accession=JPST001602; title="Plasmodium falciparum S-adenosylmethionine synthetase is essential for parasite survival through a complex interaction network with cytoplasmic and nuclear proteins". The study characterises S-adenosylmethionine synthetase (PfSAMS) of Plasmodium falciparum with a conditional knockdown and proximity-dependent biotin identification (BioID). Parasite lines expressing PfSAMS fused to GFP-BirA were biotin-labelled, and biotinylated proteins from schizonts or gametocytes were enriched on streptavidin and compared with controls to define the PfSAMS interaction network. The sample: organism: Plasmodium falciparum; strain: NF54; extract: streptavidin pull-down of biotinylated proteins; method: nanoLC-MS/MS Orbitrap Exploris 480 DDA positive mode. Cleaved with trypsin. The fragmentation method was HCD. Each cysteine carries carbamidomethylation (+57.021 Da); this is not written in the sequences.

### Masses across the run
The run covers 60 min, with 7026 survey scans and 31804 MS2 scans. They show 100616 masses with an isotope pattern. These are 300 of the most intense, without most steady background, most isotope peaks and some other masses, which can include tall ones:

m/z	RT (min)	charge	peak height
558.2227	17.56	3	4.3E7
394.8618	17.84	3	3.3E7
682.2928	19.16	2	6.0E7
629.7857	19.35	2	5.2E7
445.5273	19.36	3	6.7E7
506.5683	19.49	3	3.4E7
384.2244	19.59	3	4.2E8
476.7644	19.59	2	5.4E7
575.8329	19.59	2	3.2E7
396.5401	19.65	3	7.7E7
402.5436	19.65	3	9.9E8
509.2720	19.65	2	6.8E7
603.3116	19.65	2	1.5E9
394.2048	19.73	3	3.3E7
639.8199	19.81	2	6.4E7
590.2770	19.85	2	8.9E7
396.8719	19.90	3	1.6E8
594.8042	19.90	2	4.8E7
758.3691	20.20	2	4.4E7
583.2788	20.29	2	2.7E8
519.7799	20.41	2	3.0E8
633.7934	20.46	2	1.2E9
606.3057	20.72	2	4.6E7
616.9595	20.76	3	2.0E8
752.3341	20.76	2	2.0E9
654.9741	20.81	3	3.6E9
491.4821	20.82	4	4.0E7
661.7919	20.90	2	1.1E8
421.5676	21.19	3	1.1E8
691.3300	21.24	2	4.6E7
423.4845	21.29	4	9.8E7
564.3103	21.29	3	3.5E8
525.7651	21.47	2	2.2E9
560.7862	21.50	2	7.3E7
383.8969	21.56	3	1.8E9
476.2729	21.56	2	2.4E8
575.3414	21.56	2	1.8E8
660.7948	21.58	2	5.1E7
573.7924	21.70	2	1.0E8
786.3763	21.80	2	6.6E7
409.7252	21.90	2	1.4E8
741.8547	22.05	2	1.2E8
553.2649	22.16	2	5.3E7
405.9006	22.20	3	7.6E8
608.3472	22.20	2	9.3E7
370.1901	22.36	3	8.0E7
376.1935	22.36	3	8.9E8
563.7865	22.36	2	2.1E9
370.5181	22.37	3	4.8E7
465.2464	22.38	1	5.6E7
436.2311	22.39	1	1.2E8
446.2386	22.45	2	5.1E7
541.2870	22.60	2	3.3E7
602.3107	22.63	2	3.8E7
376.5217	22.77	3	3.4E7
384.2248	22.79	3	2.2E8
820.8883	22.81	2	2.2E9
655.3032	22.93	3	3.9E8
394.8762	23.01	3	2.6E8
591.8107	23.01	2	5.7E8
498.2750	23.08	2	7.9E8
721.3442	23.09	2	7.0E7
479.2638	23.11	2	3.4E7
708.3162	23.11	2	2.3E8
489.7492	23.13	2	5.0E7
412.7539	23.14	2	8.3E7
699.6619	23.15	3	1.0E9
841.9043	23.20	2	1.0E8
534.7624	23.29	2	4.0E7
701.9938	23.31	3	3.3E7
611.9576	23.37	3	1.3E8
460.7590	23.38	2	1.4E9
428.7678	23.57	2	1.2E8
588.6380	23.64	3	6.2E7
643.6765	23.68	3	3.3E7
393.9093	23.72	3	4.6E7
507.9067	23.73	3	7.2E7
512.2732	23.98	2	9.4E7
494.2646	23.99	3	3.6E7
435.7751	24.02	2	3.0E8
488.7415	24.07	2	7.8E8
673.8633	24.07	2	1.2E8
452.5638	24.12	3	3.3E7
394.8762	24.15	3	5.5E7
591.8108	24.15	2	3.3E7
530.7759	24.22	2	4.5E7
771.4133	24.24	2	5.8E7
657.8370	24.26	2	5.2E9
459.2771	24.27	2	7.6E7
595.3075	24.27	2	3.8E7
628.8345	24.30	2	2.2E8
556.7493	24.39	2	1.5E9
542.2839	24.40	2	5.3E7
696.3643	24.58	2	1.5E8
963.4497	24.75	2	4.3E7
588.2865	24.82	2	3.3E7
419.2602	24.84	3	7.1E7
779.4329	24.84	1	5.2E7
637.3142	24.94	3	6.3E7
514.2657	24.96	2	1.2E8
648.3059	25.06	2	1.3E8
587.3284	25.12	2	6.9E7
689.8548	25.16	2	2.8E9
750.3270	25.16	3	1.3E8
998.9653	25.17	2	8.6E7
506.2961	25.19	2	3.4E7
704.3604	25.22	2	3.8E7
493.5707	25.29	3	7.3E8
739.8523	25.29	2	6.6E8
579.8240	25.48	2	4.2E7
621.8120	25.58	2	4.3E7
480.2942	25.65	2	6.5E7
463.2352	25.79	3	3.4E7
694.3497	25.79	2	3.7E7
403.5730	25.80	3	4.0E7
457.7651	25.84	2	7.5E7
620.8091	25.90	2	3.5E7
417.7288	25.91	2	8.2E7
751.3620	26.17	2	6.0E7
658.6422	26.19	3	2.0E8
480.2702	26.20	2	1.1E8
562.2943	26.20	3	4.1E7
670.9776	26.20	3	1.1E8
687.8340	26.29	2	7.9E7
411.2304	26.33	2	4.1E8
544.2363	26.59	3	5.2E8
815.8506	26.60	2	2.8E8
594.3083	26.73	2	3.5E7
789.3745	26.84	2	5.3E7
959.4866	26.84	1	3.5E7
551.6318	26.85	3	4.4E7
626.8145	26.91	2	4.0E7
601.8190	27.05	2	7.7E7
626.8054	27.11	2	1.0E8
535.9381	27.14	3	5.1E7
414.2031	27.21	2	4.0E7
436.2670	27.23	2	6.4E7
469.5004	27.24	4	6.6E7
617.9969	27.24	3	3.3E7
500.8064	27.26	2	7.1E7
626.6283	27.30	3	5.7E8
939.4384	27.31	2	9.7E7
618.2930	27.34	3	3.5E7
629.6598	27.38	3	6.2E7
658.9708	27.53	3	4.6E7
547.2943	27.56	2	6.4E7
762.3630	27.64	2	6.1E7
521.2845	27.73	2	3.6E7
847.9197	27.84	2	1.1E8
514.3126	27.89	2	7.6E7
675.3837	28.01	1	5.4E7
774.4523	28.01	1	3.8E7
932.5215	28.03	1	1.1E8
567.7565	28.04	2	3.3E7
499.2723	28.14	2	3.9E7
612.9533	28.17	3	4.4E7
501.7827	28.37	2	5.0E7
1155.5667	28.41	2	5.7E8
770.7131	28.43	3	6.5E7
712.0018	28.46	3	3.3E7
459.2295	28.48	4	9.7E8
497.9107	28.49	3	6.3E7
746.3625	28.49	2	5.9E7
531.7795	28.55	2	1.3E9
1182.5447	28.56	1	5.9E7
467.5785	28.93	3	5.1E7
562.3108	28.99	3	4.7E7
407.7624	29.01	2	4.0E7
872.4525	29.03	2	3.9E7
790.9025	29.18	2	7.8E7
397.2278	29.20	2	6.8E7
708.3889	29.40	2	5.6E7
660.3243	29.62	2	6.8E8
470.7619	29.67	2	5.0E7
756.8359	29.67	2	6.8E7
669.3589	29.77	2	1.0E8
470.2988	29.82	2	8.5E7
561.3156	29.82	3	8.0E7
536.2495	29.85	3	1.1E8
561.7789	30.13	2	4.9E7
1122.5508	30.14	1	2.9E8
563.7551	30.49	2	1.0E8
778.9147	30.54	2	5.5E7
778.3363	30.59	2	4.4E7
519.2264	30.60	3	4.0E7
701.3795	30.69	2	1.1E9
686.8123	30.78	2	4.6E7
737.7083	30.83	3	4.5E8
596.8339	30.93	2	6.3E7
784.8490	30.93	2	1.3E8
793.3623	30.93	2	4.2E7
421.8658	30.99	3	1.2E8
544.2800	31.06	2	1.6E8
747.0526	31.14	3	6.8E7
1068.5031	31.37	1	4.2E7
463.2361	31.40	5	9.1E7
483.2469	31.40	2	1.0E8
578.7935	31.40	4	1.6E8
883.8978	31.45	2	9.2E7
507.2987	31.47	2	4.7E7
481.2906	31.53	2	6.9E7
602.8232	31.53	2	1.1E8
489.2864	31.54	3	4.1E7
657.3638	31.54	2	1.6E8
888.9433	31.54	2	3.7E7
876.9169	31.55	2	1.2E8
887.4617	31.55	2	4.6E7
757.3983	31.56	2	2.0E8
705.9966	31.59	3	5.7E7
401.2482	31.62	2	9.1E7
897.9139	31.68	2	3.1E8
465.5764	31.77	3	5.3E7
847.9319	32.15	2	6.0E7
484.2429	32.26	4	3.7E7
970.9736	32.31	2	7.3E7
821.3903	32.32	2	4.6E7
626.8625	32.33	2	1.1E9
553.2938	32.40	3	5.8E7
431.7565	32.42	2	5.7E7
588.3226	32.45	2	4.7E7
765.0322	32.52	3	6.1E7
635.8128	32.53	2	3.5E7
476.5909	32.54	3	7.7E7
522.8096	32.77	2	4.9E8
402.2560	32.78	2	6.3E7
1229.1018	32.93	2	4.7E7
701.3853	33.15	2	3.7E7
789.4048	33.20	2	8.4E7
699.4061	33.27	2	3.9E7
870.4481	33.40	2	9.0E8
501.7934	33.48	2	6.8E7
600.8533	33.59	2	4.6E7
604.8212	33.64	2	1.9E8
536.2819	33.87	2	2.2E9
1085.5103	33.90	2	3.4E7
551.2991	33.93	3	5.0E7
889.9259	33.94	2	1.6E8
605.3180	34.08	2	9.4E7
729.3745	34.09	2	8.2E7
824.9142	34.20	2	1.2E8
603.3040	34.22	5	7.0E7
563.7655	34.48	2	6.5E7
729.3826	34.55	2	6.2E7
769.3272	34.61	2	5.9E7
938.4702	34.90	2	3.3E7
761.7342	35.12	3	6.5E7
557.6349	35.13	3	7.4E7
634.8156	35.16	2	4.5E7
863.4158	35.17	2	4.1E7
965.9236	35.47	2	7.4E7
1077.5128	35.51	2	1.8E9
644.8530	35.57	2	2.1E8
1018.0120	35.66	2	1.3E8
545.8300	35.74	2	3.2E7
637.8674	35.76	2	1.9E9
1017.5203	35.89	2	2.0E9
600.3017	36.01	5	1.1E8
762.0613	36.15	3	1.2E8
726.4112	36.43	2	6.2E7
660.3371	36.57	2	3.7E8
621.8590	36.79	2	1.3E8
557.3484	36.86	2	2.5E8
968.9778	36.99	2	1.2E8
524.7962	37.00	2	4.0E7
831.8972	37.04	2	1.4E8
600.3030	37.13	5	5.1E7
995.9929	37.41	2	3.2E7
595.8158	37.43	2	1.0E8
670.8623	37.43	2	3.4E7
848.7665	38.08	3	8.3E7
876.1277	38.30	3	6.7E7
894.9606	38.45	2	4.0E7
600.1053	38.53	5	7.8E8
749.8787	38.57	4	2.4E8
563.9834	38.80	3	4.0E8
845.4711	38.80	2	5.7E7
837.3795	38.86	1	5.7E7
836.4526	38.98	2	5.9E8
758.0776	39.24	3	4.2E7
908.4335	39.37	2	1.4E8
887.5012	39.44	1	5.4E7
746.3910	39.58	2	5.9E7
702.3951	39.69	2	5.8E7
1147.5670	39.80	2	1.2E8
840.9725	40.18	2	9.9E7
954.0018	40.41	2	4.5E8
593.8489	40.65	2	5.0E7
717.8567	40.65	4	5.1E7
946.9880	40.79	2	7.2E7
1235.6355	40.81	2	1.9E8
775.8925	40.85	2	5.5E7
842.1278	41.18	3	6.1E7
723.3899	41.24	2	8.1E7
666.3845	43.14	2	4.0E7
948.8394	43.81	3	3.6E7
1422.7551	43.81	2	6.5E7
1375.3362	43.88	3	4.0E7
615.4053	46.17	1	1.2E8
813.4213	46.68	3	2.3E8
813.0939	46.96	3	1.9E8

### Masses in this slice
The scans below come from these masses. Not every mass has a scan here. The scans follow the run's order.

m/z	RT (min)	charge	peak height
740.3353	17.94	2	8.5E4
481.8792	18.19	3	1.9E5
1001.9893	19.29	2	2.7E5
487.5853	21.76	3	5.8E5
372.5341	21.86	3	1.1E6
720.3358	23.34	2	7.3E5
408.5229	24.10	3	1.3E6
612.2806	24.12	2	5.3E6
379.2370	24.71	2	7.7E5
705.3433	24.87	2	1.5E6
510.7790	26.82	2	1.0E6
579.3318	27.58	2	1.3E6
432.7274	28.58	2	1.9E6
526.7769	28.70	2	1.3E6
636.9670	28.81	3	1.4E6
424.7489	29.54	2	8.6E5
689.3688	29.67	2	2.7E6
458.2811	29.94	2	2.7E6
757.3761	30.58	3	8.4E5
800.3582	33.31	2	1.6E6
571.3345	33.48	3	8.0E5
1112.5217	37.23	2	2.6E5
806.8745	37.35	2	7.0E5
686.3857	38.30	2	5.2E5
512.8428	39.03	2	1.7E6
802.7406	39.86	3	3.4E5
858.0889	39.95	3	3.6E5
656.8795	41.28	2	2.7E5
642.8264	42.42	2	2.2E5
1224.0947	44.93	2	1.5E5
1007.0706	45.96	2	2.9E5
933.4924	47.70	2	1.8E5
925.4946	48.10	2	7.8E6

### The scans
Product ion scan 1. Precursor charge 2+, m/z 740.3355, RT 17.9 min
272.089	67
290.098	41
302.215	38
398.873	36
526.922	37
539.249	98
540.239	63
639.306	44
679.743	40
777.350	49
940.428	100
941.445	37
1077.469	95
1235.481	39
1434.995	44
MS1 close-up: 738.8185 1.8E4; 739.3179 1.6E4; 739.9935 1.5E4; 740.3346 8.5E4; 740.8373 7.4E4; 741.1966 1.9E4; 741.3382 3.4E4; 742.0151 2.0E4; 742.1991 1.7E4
Plausible peptides:
- DSSIHYDEEGTVK (90%)
Marked peaks: 272.089 b3-H2O, 290.098 b3, 539.249 y9^2, 540.239 b5, 639.306 y11^2, 777.350 y7, 940.428 y8, 1077.469 y9

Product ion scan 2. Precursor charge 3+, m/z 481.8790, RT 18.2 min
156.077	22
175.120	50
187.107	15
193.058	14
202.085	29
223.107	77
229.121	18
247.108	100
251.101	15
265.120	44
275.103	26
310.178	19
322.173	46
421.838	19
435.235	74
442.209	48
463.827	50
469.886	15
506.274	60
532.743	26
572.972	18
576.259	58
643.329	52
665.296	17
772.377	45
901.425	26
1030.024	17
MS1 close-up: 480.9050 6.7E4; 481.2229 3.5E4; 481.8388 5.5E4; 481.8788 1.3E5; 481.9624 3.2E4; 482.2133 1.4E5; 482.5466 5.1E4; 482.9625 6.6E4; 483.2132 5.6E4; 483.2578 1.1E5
Plausible peptides:
- EYSYEEHAPYR (99%)
Marked peaks: 175.120 y1, 223.107 internal YS-CO, 251.101 internal YS, 265.120 a2, 275.103 b2-H2O, 322.173 y5^2, 435.235 y3, 442.209 y7-H2O^2, 506.274 y4, 532.743 y8^2, 576.259 y9^2, 643.329 y5, 772.377 y6, 901.425 y7

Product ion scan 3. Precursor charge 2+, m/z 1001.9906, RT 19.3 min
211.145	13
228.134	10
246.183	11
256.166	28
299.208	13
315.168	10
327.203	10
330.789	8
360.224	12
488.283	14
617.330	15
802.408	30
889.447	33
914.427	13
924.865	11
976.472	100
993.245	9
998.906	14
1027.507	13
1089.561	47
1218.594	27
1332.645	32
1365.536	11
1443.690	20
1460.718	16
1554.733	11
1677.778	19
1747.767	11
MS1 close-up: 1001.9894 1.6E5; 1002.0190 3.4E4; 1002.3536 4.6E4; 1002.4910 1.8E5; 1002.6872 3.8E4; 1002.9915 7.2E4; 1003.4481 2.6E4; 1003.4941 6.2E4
Plausible peptides:
- VGVASEQNEISSGQEQNVK (99%)
Marked peaks: 228.134 internal GVA, 246.183 y2, 256.166 b3, 299.208 a4, 315.168 internal GVAS, 327.203 b4, 360.224 y3, 488.283 y4, 617.330 y5, 802.408 y7, 889.447 y8, 914.427 b9, 976.472 y9, 1027.507 b10, 1089.561 y10, 1218.594 y11, 1332.645 y12, 1443.690 y13-NH3, 1460.718 y13

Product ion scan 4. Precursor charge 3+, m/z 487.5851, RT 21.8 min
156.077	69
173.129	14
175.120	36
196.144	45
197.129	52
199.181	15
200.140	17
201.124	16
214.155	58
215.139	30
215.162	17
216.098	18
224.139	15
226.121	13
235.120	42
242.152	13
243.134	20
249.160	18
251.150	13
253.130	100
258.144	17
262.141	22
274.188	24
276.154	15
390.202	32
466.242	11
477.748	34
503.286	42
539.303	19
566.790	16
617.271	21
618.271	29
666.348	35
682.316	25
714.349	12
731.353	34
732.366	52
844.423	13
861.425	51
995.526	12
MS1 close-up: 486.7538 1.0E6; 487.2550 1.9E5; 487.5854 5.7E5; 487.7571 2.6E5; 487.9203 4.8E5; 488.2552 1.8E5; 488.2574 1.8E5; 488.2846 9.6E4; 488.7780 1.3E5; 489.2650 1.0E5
Plausible peptides:
- TNIHESLYINEK (99%)
Marked peaks: 216.098 b2, 258.144 y2-H2O, 276.154 y2, 390.202 y3, 466.242 b4, 503.286 y4, 566.790 y9^2, 666.348 y5, 682.316 b6

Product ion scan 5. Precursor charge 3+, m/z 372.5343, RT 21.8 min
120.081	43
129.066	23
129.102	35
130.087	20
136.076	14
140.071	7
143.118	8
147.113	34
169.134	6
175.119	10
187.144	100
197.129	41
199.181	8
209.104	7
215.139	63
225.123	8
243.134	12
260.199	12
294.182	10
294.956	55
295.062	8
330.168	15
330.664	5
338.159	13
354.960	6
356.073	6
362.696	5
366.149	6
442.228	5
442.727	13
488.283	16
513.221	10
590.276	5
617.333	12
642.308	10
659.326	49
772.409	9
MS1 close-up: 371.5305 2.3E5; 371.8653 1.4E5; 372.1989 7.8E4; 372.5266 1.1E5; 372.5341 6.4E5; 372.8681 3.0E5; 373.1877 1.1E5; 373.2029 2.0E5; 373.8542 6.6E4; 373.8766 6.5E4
Plausible peptides:
- TLEIGGNHFK (98%)
Marked peaks: 120.081 Imm-F, 129.102 y1-H2O, 130.087 y1-NH3, 147.113 y1, 187.144 a2, 197.129 b2-H2O, 215.139 b2, 225.123 internal LE-H2O, 243.134 internal LE, 294.182 y2, 330.168 y6^2, 442.228 y8-H2O^2, 659.326 y6, 772.409 y7

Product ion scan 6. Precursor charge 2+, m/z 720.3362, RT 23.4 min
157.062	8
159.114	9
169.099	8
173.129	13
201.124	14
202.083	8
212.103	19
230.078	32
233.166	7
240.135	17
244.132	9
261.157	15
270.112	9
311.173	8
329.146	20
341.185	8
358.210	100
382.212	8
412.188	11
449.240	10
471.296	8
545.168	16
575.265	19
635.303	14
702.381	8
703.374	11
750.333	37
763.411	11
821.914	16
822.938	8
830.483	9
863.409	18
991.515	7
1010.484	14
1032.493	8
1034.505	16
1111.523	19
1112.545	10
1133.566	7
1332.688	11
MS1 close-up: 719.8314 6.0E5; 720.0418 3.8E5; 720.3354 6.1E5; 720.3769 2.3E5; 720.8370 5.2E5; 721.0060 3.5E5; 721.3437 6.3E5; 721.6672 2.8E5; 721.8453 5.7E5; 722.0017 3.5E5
Plausible peptides:
- NDVTFIN[+0.9840]GETGSGK (98%)
Marked peaks: 202.083 a2, 230.078 b2, 329.146 b3, 412.188 b4-H2O, 449.240 y5, 635.303 y7, 750.333 y8, 863.409 y9, 1010.484 y10, 1111.523 y11

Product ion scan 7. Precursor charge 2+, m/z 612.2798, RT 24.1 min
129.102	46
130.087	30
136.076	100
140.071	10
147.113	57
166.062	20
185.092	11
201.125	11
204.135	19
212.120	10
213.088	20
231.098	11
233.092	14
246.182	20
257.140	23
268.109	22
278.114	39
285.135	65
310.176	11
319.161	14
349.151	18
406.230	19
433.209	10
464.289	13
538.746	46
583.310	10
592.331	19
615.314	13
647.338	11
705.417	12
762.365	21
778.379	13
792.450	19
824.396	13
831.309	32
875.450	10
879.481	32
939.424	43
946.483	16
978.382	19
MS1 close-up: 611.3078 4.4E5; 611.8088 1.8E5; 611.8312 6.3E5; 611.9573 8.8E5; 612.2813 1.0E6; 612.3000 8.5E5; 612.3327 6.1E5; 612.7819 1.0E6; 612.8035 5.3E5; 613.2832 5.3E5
Plausible peptides:
- FHDNMDAFVK (99%)
Marked peaks: 129.102 y1-H2O, 130.087 y1-NH3, 147.113 y1, 246.182 y2, 257.140 a2, 285.135 b2, 433.209 internal DAFV, 464.289 y4, 538.746 y9^2, 824.396 y7, 831.309 b7, 939.424 y8, 978.382 b8
Further peaks fit a co-eluting peptide: ETLSSLSVTTGK/2 at m/z 611.83, with 204.135 y2, 231.098 b2, 406.230 y4, 592.331 y6, 705.417 y7, 792.450 y8, 879.481 y9

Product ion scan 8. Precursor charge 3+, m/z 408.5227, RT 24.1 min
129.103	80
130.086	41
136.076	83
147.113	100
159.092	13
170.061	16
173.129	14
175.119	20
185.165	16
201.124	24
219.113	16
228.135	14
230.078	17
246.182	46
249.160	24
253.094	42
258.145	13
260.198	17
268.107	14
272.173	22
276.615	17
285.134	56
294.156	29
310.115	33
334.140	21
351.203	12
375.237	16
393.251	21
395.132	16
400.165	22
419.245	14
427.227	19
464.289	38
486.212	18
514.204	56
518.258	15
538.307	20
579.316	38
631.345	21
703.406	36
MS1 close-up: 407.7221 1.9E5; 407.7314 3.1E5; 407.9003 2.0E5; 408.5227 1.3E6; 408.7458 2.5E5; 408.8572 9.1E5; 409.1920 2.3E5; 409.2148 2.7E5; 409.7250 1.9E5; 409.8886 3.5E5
The same neutral mass as scan 7, at another charge and at about the same time. Shared peaks include that scan's b2, y1, y2 and y4.
Plausible peptides:
- FHDNMDAFVK (99%)
Marked peaks: 129.103 y1-H2O, 130.086 y1-NH3, 147.113 y1, 246.182 y2, 285.134 b2, 334.140 internal DAF, 393.251 y3, 400.165 b3, 464.289 y4, 486.212 a4, 514.204 b4, 579.316 y5

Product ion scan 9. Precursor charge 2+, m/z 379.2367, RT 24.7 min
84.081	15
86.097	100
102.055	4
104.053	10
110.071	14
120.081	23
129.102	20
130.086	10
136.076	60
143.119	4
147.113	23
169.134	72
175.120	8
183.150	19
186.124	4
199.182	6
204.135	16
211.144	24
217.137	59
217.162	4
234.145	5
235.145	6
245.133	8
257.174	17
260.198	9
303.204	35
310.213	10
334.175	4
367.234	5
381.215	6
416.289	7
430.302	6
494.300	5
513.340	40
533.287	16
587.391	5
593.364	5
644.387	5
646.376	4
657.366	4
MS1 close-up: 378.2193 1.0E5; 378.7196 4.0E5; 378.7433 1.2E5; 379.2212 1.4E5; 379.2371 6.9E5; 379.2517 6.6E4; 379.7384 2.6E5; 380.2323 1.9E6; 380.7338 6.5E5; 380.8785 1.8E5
Plausible peptides:
- IMPIVGK (99%)
Marked peaks: 84.081 Imm-K-NH3, 86.097 Imm-L/I, 104.053 Imm-M, 129.102 y1-H2O, 130.086 y1-NH3, 147.113 y1, 183.150 internal PI-CO, 186.124 y2-H2O, 204.135 y2, 211.144 internal PI, 217.137 a2, 245.133 b2, 257.174 y5^2, 303.204 y3, 310.213 internal PIV, 367.234 internal PIVG, 416.289 y4, 513.340 y5, 644.387 y6

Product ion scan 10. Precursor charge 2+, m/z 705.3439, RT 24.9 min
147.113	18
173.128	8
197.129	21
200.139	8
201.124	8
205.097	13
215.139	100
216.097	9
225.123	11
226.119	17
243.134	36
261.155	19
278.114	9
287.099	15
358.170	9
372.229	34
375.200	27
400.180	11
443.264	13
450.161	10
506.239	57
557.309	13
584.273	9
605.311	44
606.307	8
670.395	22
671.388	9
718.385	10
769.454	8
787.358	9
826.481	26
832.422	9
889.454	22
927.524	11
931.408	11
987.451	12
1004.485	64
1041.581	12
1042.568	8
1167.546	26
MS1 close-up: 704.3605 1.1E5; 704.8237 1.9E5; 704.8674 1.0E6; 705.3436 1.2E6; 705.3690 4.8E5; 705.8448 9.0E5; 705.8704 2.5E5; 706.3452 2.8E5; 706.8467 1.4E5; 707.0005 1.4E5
Plausible peptides:
- ELYN[+0.9840]GNIVMNNK (99%)
Marked peaks: 147.113 y1, 215.139 a2, 225.123 b2-H2O, 243.134 b2, 261.155 y2, 287.099 internal N[+0.9840]GN, 358.170 y3-NH3, 375.200 y3, 400.180 internal N[+0.9840]GNI, 450.161 internal YN[+0.9840]GN, 506.239 y4, 584.273 y10^2, 605.311 y5, 718.385 y6, 787.358 b7-H2O, 832.422 y7, 889.454 y8, 987.451 y9-NH3, 1004.485 y9, 1167.546 y10

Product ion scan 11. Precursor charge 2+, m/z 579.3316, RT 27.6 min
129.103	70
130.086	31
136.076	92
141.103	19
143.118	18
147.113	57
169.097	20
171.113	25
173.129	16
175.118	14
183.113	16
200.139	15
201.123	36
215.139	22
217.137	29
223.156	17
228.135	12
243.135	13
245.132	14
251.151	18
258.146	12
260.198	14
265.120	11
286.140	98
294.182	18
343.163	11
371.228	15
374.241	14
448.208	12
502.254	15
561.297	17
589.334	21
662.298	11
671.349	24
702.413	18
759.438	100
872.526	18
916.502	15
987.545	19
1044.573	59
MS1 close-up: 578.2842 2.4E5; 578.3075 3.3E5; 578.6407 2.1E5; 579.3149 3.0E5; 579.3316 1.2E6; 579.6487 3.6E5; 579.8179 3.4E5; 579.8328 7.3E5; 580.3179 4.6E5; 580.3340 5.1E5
Plausible peptides:
- IGDIGLNTNLK (99%)
Marked peaks: 129.103 y1-H2O, 130.086 y1-NH3, 143.118 a2, 147.113 y1, 171.113 b2, 200.139 internal LN-CO, 228.135 internal LN, 258.146 a3, 260.198 y2, 286.140 b3, 343.163 internal GDIG, 374.241 y3, 589.334 y5, 702.413 y6, 759.438 y7, 872.526 y8, 987.545 y9, 1044.573 y10

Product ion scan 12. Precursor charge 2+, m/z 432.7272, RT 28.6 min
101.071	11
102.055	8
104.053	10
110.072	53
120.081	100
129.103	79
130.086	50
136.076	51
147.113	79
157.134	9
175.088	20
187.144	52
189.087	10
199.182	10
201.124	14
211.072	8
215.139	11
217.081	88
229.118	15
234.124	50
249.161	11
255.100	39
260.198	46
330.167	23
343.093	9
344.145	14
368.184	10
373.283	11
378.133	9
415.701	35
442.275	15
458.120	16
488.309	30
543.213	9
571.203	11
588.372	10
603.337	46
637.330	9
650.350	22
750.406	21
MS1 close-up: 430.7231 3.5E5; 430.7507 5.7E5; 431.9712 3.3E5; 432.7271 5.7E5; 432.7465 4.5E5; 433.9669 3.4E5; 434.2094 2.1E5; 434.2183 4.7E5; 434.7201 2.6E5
Plausible peptides:
- NFDDILK (50%)
- NFDDLLK (50%)
Mass alone cannot separate the I and L versions.
Marked peaks for the leading candidate: 120.081 Imm-F, 129.103 y1-H2O, 130.086 y1-NH3, 147.113 y1, 234.124 a2, 260.198 y2, 344.145 internal DDI, 373.283 y3, 378.133 internal FDD, 488.309 y4, 603.337 y5, 750.406 y6

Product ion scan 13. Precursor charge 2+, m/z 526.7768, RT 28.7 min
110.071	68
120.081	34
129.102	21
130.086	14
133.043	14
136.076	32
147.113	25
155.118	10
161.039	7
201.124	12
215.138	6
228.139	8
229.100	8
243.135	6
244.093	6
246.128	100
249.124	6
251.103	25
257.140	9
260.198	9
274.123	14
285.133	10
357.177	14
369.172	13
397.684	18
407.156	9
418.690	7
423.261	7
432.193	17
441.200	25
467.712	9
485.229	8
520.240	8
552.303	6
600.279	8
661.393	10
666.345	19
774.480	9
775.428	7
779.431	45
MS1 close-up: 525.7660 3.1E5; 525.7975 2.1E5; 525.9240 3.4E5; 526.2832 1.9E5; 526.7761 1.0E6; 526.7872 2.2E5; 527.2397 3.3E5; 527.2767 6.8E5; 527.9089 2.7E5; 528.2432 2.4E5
Plausible peptides:
- CIINEYLK (99%)
Marked peaks: 129.102 y1-H2O, 130.086 y1-NH3, 133.043 a1, 136.076 Imm-Y, 147.113 y1, 244.093 internal NE, 246.128 a2, 260.198 y2, 274.123 b2, 357.177 internal INE, 407.156 internal NEY, 423.261 y3, 520.240 internal INEY, 552.303 y4, 666.345 y5, 779.431 y6

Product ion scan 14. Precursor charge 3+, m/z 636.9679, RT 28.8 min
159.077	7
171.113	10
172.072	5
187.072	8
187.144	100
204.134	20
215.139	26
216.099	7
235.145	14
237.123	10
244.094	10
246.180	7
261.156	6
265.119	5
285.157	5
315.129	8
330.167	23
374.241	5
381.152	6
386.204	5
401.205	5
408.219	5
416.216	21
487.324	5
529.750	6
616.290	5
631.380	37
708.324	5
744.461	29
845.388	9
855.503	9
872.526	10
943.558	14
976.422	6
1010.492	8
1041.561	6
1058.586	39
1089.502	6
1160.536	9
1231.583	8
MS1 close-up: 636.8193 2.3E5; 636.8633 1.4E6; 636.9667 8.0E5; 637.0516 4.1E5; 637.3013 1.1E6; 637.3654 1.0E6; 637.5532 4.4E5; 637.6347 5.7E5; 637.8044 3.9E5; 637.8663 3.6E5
Plausible peptides:
- IGNETYAALMHYEPN[+0.9840]GK (98%)
Marked peaks: 171.113 b2, 204.134 y2, 285.157 b3, 416.216 y4, 616.290 y11^2, 708.324 y6, 845.388 y7, 976.422 y8, 1089.502 y9, 1160.536 y10, 1231.583 y11

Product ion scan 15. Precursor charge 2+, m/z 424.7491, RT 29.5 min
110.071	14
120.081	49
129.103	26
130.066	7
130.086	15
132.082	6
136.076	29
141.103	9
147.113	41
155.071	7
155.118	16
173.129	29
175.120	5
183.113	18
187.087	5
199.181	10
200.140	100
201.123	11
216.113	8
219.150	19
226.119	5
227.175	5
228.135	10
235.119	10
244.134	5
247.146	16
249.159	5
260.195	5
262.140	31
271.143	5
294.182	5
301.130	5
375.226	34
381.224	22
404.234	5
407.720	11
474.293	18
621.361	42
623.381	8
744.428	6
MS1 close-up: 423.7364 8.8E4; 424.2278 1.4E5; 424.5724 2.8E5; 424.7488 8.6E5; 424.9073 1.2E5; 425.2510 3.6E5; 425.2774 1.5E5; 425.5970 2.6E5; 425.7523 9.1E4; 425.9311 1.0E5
Plausible peptides:
- NIFVLDK (99%)
Marked peaks: 120.081 Imm-F, 129.103 y1-H2O, 130.086 y1-NH3, 147.113 y1, 200.140 a2, 219.150 internal FV-CO, 228.135 b2, 247.146 internal FV, 262.140 y2, 375.226 y3, 474.293 y4, 621.361 y5

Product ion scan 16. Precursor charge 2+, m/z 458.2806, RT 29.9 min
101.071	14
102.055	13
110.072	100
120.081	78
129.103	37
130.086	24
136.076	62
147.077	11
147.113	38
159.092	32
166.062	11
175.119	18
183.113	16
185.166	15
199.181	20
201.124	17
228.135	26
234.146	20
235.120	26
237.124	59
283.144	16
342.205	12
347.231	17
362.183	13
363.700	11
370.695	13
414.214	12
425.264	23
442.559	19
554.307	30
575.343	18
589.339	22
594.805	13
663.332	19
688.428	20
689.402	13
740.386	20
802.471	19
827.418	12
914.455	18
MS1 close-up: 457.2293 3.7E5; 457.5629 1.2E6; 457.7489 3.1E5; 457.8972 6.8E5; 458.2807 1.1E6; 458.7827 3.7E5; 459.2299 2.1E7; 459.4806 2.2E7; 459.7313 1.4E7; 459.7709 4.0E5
Plausible peptides:
- LNIDIISK (99%)
Marked peaks: 129.103 y1-H2O, 130.086 y1-NH3, 147.113 y1, 228.135 b2, 234.146 y2, 347.231 y3, 575.343 y5, 688.428 y6, 802.471 y7
Further peaks fit a co-eluting peptide: EDLVSSWEHIR/3 at m/z 457.56, with 175.119 y1, 425.264 y3, 554.307 y4, 740.386 y5, 827.418 y6, 914.455 y7

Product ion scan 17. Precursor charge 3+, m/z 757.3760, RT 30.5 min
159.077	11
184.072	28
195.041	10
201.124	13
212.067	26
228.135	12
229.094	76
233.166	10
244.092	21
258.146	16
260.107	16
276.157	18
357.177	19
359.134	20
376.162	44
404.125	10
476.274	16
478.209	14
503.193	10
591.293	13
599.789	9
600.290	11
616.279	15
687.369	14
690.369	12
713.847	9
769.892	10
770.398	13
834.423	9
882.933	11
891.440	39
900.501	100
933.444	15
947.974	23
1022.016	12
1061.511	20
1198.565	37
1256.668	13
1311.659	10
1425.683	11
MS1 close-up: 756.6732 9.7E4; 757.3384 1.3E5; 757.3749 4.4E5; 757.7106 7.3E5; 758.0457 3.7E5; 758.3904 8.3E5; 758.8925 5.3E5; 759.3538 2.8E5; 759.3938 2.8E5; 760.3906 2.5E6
Plausible peptides:
- NNFINELNIHQDENVSIEK (99%)
Marked peaks: 201.124 internal SI, 212.067 b2-NH3, 228.135 internal IN, 229.094 b2, 244.092 internal NE, 258.146 y2-H2O, 276.157 y2, 357.177 internal INE, 359.134 b3-NH3, 376.162 b3, 476.274 y4, 599.789 y10^2, 600.290 y10^2+i, 769.892 y13^2, 770.398 y13^2+i, 834.423 y14^2, 882.933 y15-NH3^2, 891.440 y15^2, 933.444 y8, 947.974 y16^2, 1061.511 y9, 1198.565 y10, 1311.659 y11, 1425.683 y12

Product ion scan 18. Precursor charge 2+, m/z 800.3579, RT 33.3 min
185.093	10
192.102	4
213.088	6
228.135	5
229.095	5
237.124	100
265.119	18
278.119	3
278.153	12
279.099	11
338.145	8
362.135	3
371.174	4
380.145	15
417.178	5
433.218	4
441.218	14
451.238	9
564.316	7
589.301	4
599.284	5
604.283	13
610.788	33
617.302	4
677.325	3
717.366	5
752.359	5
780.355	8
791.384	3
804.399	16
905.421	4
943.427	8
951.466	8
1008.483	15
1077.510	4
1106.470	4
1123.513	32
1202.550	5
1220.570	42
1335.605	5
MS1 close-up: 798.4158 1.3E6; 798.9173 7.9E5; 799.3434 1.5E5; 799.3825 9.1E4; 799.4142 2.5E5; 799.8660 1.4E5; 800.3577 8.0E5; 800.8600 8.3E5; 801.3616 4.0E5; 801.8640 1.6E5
Plausible peptides:
- TYDPN[+0.9840]GFSLYYMK (99%)
Marked peaks: 185.093 internal DP-CO, 213.088 internal DP, 237.124 a2, 265.119 b2, 278.153 y2, 279.099 internal YD, 362.135 b3-H2O, 380.145 b3, 417.178 internal PN[+0.9840]GF, 441.218 y3, 604.283 y4, 610.788 y10^2, 717.366 y5, 804.399 y6, 951.466 y7, 1008.483 y8, 1123.513 y9, 1202.550 y10-H2O, 1220.570 y10, 1335.605 y11

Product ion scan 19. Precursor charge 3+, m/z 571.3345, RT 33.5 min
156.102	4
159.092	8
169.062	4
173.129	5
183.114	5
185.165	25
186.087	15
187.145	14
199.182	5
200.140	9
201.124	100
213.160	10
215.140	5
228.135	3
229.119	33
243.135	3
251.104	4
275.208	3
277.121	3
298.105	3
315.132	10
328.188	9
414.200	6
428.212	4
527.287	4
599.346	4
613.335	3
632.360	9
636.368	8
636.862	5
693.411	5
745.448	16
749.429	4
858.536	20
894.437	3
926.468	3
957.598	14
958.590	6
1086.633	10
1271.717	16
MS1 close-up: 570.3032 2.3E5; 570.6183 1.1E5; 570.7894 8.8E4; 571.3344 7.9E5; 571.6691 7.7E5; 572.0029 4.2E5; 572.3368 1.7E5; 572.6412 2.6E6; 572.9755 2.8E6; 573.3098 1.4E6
Plausible peptides:
- DIVIGQEVIIEEVKK (99%)
Marked peaks: 185.165 internal IV-CO, 186.087 internal GQ, 201.124 a2, 213.160 internal IV, 215.140 internal IE-CO, 229.119 b2, 243.135 internal IE, 275.208 y2, 315.132 internal GQE, 328.188 b3, 414.200 internal GQEV, 428.212 internal IGQE, 599.346 y10-NH3^2, 632.360 y5, 636.368 y11^2, 745.448 y6, 858.536 y7, 957.598 y8, 1086.633 y9, 1271.717 y11

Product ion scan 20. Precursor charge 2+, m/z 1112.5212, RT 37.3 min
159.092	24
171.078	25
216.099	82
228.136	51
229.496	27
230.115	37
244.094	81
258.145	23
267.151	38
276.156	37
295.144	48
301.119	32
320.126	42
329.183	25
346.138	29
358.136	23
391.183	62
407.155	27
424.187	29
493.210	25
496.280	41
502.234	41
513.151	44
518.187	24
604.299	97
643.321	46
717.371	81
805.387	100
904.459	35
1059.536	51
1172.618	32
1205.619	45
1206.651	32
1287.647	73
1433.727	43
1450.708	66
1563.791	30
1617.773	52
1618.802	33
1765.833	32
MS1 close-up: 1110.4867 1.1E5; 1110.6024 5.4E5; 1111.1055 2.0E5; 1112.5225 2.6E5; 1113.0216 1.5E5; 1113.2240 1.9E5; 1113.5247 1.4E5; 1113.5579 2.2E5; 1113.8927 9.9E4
Plausible peptides:
- NENTDSLYDLDNIINVDEK (99%)
Marked peaks: 216.099 a2, 228.136 internal NI, 244.094 b2, 258.145 y2-H2O, 276.156 y2, 358.136 b3, 391.183 y3, 604.299 y5, 1059.536 y9, 1172.618 y10, 1287.647 y11, 1450.708 y12, 1563.791 y13

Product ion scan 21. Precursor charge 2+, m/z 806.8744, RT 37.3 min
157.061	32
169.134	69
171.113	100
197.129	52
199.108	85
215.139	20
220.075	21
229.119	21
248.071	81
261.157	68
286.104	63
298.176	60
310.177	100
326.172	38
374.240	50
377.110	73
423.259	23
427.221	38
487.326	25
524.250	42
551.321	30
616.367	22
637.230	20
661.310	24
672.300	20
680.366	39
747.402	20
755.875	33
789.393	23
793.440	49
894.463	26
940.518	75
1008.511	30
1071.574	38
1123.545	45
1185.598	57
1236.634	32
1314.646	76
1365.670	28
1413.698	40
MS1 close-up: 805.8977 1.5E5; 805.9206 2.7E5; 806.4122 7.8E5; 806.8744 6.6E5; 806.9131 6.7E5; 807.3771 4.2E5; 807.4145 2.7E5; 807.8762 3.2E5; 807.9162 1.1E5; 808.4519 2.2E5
Plausible peptides:
- SCEIDNFMEIINK (99%)
Marked peaks: 220.075 a2, 248.071 b2, 261.157 y2, 374.240 y3, 377.110 b3, 487.326 y4, 616.367 y5, 747.402 y6, 894.463 y7, 1008.511 y8, 1123.545 y9, 1236.634 y10, 1365.670 y11
Further peaks fit a co-eluting peptide: TPVENMFLEQIYK/2 at m/z 806.41, with 199.108 b2, 298.176 b3, 310.177 y2, 423.259 y3, 427.221 b4, 551.321 y4, 672.300 b6, 680.366 y5, 793.440 y6, 940.518 y7, 1185.598 y9, 1314.646 y10

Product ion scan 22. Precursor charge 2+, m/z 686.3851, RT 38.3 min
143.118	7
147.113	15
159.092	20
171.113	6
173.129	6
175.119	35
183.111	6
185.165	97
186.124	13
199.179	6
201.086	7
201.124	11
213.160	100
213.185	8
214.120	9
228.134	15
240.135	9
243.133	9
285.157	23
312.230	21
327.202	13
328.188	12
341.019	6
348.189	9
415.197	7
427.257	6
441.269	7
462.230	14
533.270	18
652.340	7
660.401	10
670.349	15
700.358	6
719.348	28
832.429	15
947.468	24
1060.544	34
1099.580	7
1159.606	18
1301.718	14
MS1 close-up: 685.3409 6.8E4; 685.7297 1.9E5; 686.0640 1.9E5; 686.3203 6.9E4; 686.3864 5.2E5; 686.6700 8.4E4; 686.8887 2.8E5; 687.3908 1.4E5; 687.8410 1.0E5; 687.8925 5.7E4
Plausible peptides:
- VLVLDIWANSNK (99%)
Marked peaks: 147.113 y1, 159.092 Imm-W, 185.165 a2, 213.160 b2, 312.230 b3, 328.188 internal VLD, 348.189 y3, 415.197 internal DIW, 441.269 internal LVLD, 462.230 y4, 533.270 y5, 719.348 y6, 832.429 y7, 947.468 y8, 1060.544 y9, 1159.606 y10

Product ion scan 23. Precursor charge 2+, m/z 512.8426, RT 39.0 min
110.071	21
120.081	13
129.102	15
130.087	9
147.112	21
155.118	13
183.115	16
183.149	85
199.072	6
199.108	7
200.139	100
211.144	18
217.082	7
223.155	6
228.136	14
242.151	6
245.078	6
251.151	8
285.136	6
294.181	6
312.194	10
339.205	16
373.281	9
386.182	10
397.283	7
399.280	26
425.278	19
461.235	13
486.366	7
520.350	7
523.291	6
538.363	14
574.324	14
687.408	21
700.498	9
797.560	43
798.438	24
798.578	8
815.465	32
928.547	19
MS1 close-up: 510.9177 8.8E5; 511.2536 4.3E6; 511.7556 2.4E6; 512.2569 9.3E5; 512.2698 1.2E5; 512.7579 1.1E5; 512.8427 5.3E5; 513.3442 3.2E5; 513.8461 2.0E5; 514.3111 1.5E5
Plausible peptides:
- NLPTILLLK (99%)
Marked peaks: 129.102 y1-H2O, 130.087 y1-NH3, 147.112 y1, 200.139 a2, 228.136 b2, 294.181 internal LPT-H2O, 312.194 internal LPT, 373.281 y3, 399.280 y7^2, 425.278 internal LPTI, 486.366 y4, 538.363 internal PTILL, 700.498 y6, 797.560 y7

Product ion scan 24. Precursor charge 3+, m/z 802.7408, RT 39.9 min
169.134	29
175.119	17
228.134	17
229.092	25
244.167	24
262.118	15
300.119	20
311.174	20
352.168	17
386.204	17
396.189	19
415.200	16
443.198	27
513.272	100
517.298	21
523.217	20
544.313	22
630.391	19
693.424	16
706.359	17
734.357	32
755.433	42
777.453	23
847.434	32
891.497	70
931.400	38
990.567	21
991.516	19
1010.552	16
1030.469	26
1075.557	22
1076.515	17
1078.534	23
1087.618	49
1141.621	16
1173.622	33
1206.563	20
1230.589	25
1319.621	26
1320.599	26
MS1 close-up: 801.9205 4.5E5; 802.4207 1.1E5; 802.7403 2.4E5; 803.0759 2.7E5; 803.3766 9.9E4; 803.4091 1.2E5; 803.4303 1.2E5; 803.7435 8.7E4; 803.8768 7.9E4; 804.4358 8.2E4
Plausible peptides:
- KYPDMVINDENPVNFLLEQK (90%)
Marked peaks: 311.174 internal NPV, 386.204 y3-H2O, 443.198 internal PDMV, 517.298 y4, 544.313 y9^2, 630.391 y5, 706.359 a6, 734.357 b6, 777.453 y6, 847.434 b7, 891.497 y7, 990.567 y8, 1076.515 b9, 1087.618 y9

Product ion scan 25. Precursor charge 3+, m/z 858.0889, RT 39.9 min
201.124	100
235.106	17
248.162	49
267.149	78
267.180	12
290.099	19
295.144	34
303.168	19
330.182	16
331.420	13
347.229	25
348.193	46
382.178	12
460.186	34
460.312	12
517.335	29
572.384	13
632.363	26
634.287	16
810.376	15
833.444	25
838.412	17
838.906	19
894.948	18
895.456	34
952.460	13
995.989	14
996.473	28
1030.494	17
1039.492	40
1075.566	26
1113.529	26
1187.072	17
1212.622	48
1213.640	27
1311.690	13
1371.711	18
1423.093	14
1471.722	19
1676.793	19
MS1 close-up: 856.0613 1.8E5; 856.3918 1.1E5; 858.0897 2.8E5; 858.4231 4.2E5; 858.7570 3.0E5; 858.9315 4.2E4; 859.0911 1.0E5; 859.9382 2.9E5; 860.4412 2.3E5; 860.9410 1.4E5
Plausible peptides:
- SLFFSSDIGFCVHELSNN[+0.9840]GIVTK (98%)
Marked peaks: 201.124 b2, 235.106 internal FS, 248.162 y2, 267.149 internal FF-CO, 290.099 internal SSD, 295.144 internal FF, 330.182 b3-H2O, 347.229 y3, 348.193 b3, 382.178 internal FFS, 460.312 y4, 517.335 y5, 632.363 y6, 833.444 y8, 838.412 y15^2, 894.948 y16^2, 895.456 y16^2+i, 952.460 y17^2, 995.989 y18^2, 1030.494 y19-H2O^2, 1039.492 y19^2, 1075.566 y10, 1113.529 b20^2, 1212.622 y11, 1311.690 y12, 1471.722 y13

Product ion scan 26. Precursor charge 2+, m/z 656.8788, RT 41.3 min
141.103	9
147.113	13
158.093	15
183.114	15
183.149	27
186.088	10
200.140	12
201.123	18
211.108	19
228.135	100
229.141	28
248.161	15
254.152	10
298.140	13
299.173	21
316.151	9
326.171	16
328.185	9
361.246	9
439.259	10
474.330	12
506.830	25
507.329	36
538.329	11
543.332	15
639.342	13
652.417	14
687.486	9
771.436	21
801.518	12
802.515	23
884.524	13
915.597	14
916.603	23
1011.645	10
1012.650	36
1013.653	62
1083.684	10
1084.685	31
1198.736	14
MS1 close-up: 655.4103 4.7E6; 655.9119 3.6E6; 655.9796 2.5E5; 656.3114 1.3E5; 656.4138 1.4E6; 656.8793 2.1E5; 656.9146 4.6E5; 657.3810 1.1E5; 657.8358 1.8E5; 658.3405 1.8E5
Plausible peptides:
- DLSLIDLPGITR (80%)
Marked peaks: 158.093 y1-NH3, 201.123 a2, 211.108 b2-H2O, 298.140 b3-H2O, 316.151 b3, 543.332 y5, 639.342 b6-H2O, 771.436 y7, 884.524 y8

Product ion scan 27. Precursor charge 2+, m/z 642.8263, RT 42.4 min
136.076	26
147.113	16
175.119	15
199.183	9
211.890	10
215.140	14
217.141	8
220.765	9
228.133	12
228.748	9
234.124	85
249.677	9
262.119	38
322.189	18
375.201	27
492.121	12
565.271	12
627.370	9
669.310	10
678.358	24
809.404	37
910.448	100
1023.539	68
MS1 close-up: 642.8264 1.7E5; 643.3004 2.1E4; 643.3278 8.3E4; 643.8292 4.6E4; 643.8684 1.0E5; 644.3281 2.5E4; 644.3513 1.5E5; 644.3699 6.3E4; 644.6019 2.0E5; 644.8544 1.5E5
Plausible peptides:
- NFLTMLNEFR (99%)
Marked peaks: 175.119 y1, 215.140 internal LT, 228.133 internal LN, 234.124 a2, 262.119 b2, 322.189 y2, 375.201 b3, 565.271 y4, 678.358 y5, 809.404 y6, 910.448 y7, 1023.539 y8

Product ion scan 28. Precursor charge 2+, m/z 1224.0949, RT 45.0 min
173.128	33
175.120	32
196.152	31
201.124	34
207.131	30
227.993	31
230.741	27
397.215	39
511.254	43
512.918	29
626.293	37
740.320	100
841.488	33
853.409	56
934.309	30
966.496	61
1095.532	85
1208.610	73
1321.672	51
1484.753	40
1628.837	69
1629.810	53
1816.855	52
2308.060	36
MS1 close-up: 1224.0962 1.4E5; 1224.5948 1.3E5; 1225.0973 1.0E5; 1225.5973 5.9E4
Plausible peptides:
- SIAGGTGSGMGSYLLELLNDNYSK (90%)
Marked peaks: 173.128 a2, 201.124 b2, 397.215 y3, 511.254 y4, 740.320 y6, 853.409 y7, 966.496 y8, 1095.532 y9, 1208.610 y10, 1484.753 y12, 1628.837 y14, 1816.855 y16

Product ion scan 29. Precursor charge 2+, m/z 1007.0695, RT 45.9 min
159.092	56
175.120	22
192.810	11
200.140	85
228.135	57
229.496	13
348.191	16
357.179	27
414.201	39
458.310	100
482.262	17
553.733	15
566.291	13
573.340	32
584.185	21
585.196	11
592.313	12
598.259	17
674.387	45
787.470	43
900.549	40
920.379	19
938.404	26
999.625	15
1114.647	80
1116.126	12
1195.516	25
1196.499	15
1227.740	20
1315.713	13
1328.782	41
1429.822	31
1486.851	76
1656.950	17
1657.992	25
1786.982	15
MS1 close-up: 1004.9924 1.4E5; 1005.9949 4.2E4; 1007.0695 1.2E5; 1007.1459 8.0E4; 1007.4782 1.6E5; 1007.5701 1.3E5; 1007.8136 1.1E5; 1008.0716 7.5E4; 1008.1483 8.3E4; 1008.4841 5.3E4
Plausible peptides:
- NIEGLGTTIDVILTN[+0.9840]GILR (99%)
Marked peaks: 175.120 y1, 200.140 a2, 228.135 b2, 357.179 b3, 414.201 b4, 458.310 y4, 566.291 b6-H2O, 573.340 y5, 674.387 y6, 787.470 y7, 900.549 y8, 999.625 y9, 1114.647 y10, 1227.740 y11, 1328.782 y12, 1429.822 y13, 1486.851 y14, 1656.950 y16

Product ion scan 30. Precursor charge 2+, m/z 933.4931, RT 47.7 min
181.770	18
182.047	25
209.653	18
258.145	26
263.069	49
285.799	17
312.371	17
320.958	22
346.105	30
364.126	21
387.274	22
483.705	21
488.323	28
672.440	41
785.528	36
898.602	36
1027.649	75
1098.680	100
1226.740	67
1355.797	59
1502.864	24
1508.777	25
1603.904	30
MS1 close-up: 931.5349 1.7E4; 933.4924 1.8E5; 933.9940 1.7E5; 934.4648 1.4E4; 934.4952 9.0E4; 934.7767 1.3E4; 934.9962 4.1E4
Plausible peptides:
- DM[+15.9949]TFEQAEILALTVLR (99%)
Marked peaks: 263.069 b2, 346.105 b3-H2O, 387.274 y3, 488.323 y4, 672.440 y6, 785.528 y7, 898.602 y8, 1027.649 y9, 1098.680 y10, 1226.740 y11, 1355.797 y12, 1502.864 y13, 1603.904 y14

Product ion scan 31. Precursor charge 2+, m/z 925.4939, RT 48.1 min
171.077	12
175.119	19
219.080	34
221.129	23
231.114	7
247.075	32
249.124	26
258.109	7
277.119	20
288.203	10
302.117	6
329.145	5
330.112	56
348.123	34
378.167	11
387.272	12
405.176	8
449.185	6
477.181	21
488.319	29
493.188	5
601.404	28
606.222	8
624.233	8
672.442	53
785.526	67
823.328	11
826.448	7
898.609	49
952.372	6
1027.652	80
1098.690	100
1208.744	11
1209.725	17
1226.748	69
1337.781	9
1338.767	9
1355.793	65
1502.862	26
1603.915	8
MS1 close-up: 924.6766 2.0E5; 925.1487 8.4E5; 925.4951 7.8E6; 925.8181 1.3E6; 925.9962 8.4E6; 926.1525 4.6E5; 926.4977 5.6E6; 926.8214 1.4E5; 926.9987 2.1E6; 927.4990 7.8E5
Relative to scan 30, the neutral mass is about 16.00 Da lighter. The peaks in common include that scan's y7, y8, y9, y10, y11, y12, y13 and y14. Moved by the same mass: that scan's b2 to 247.075.
Plausible peptides:
- DMTFEQAEILALTVLR (99%)
Marked peaks: 175.119 y1, 219.080 a2, 221.129 internal TF-CO, 231.114 internal TF-H2O, 247.075 b2, 249.124 internal TF, 258.109 internal EQ, 277.119 internal FE, 288.203 y2, 329.145 internal EQA, 330.112 b3-H2O, 348.123 b3, 378.167 internal TFE, 387.272 y3, 405.176 internal FEQ, 477.181 b4-H2O, 488.319 y4, 601.404 y5, 606.222 b5-H2O, 624.233 b5, 672.442 y6, 785.526 y7, 823.328 b7, 898.609 y8, 952.372 b8, 1027.652 y9, 1098.690 y10, 1208.744 y11-H2O, 1209.725 y11-NH3, 1226.748 y11, 1337.781 y12-H2O, 1338.767 y12-NH3, 1355.793 y12, 1502.862 y13, 1603.915 y14

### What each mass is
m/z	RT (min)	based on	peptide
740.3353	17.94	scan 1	DSSIHYDEEGTVK
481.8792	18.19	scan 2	EYSYEEHAPYR
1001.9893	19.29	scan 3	VGVASEQNEISSGQEQNVK
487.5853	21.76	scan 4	TNIHESLYINEK
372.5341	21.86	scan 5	TLEIGGNHFK
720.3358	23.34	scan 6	NDVTFIN[+0.9840]GETGSGK
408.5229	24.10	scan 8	FHDNMDAFVK
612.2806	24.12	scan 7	FHDNMDAFVK
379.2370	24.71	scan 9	IMPIVGK
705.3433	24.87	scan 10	ELYN[+0.9840]GNIVMNNK
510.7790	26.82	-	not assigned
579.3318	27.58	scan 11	IGDIGLNTNLK
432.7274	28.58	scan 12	NFDDILK (I or L uncertain)
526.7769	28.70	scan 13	CIINEYLK
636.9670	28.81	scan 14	IGNETYAALMHYEPN[+0.9840]GK
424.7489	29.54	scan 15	NIFVLDK
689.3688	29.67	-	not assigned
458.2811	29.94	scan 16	LNIDIISK
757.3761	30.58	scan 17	NNFINELNIHQDENVSIEK
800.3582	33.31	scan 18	TYDPN[+0.9840]GFSLYYMK
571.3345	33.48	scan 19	DIVIGQEVIIEEVKK
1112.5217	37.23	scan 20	NENTDSLYDLDNIINVDEK
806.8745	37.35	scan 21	SCEIDNFMEIINK
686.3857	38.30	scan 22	VLVLDIWANSNK
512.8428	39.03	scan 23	NLPTILLLK
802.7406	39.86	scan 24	KYPDMVINDENPVNFLLEQK
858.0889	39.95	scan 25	SLFFSSDIGFCVHELSNN[+0.9840]GIVTK
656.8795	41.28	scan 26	DLSLIDLPGITR (uncertain)
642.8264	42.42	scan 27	NFLTMLNEFR
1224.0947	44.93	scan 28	SIAGGTGSGMGSYLLELLNDNYSK
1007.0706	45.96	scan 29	NIEGLGTTIDVILTN[+0.9840]GILR
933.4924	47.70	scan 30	DM[+15.9949]TFEQAEILALTVLR
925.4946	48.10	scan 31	DMTFEQAEILALTVLR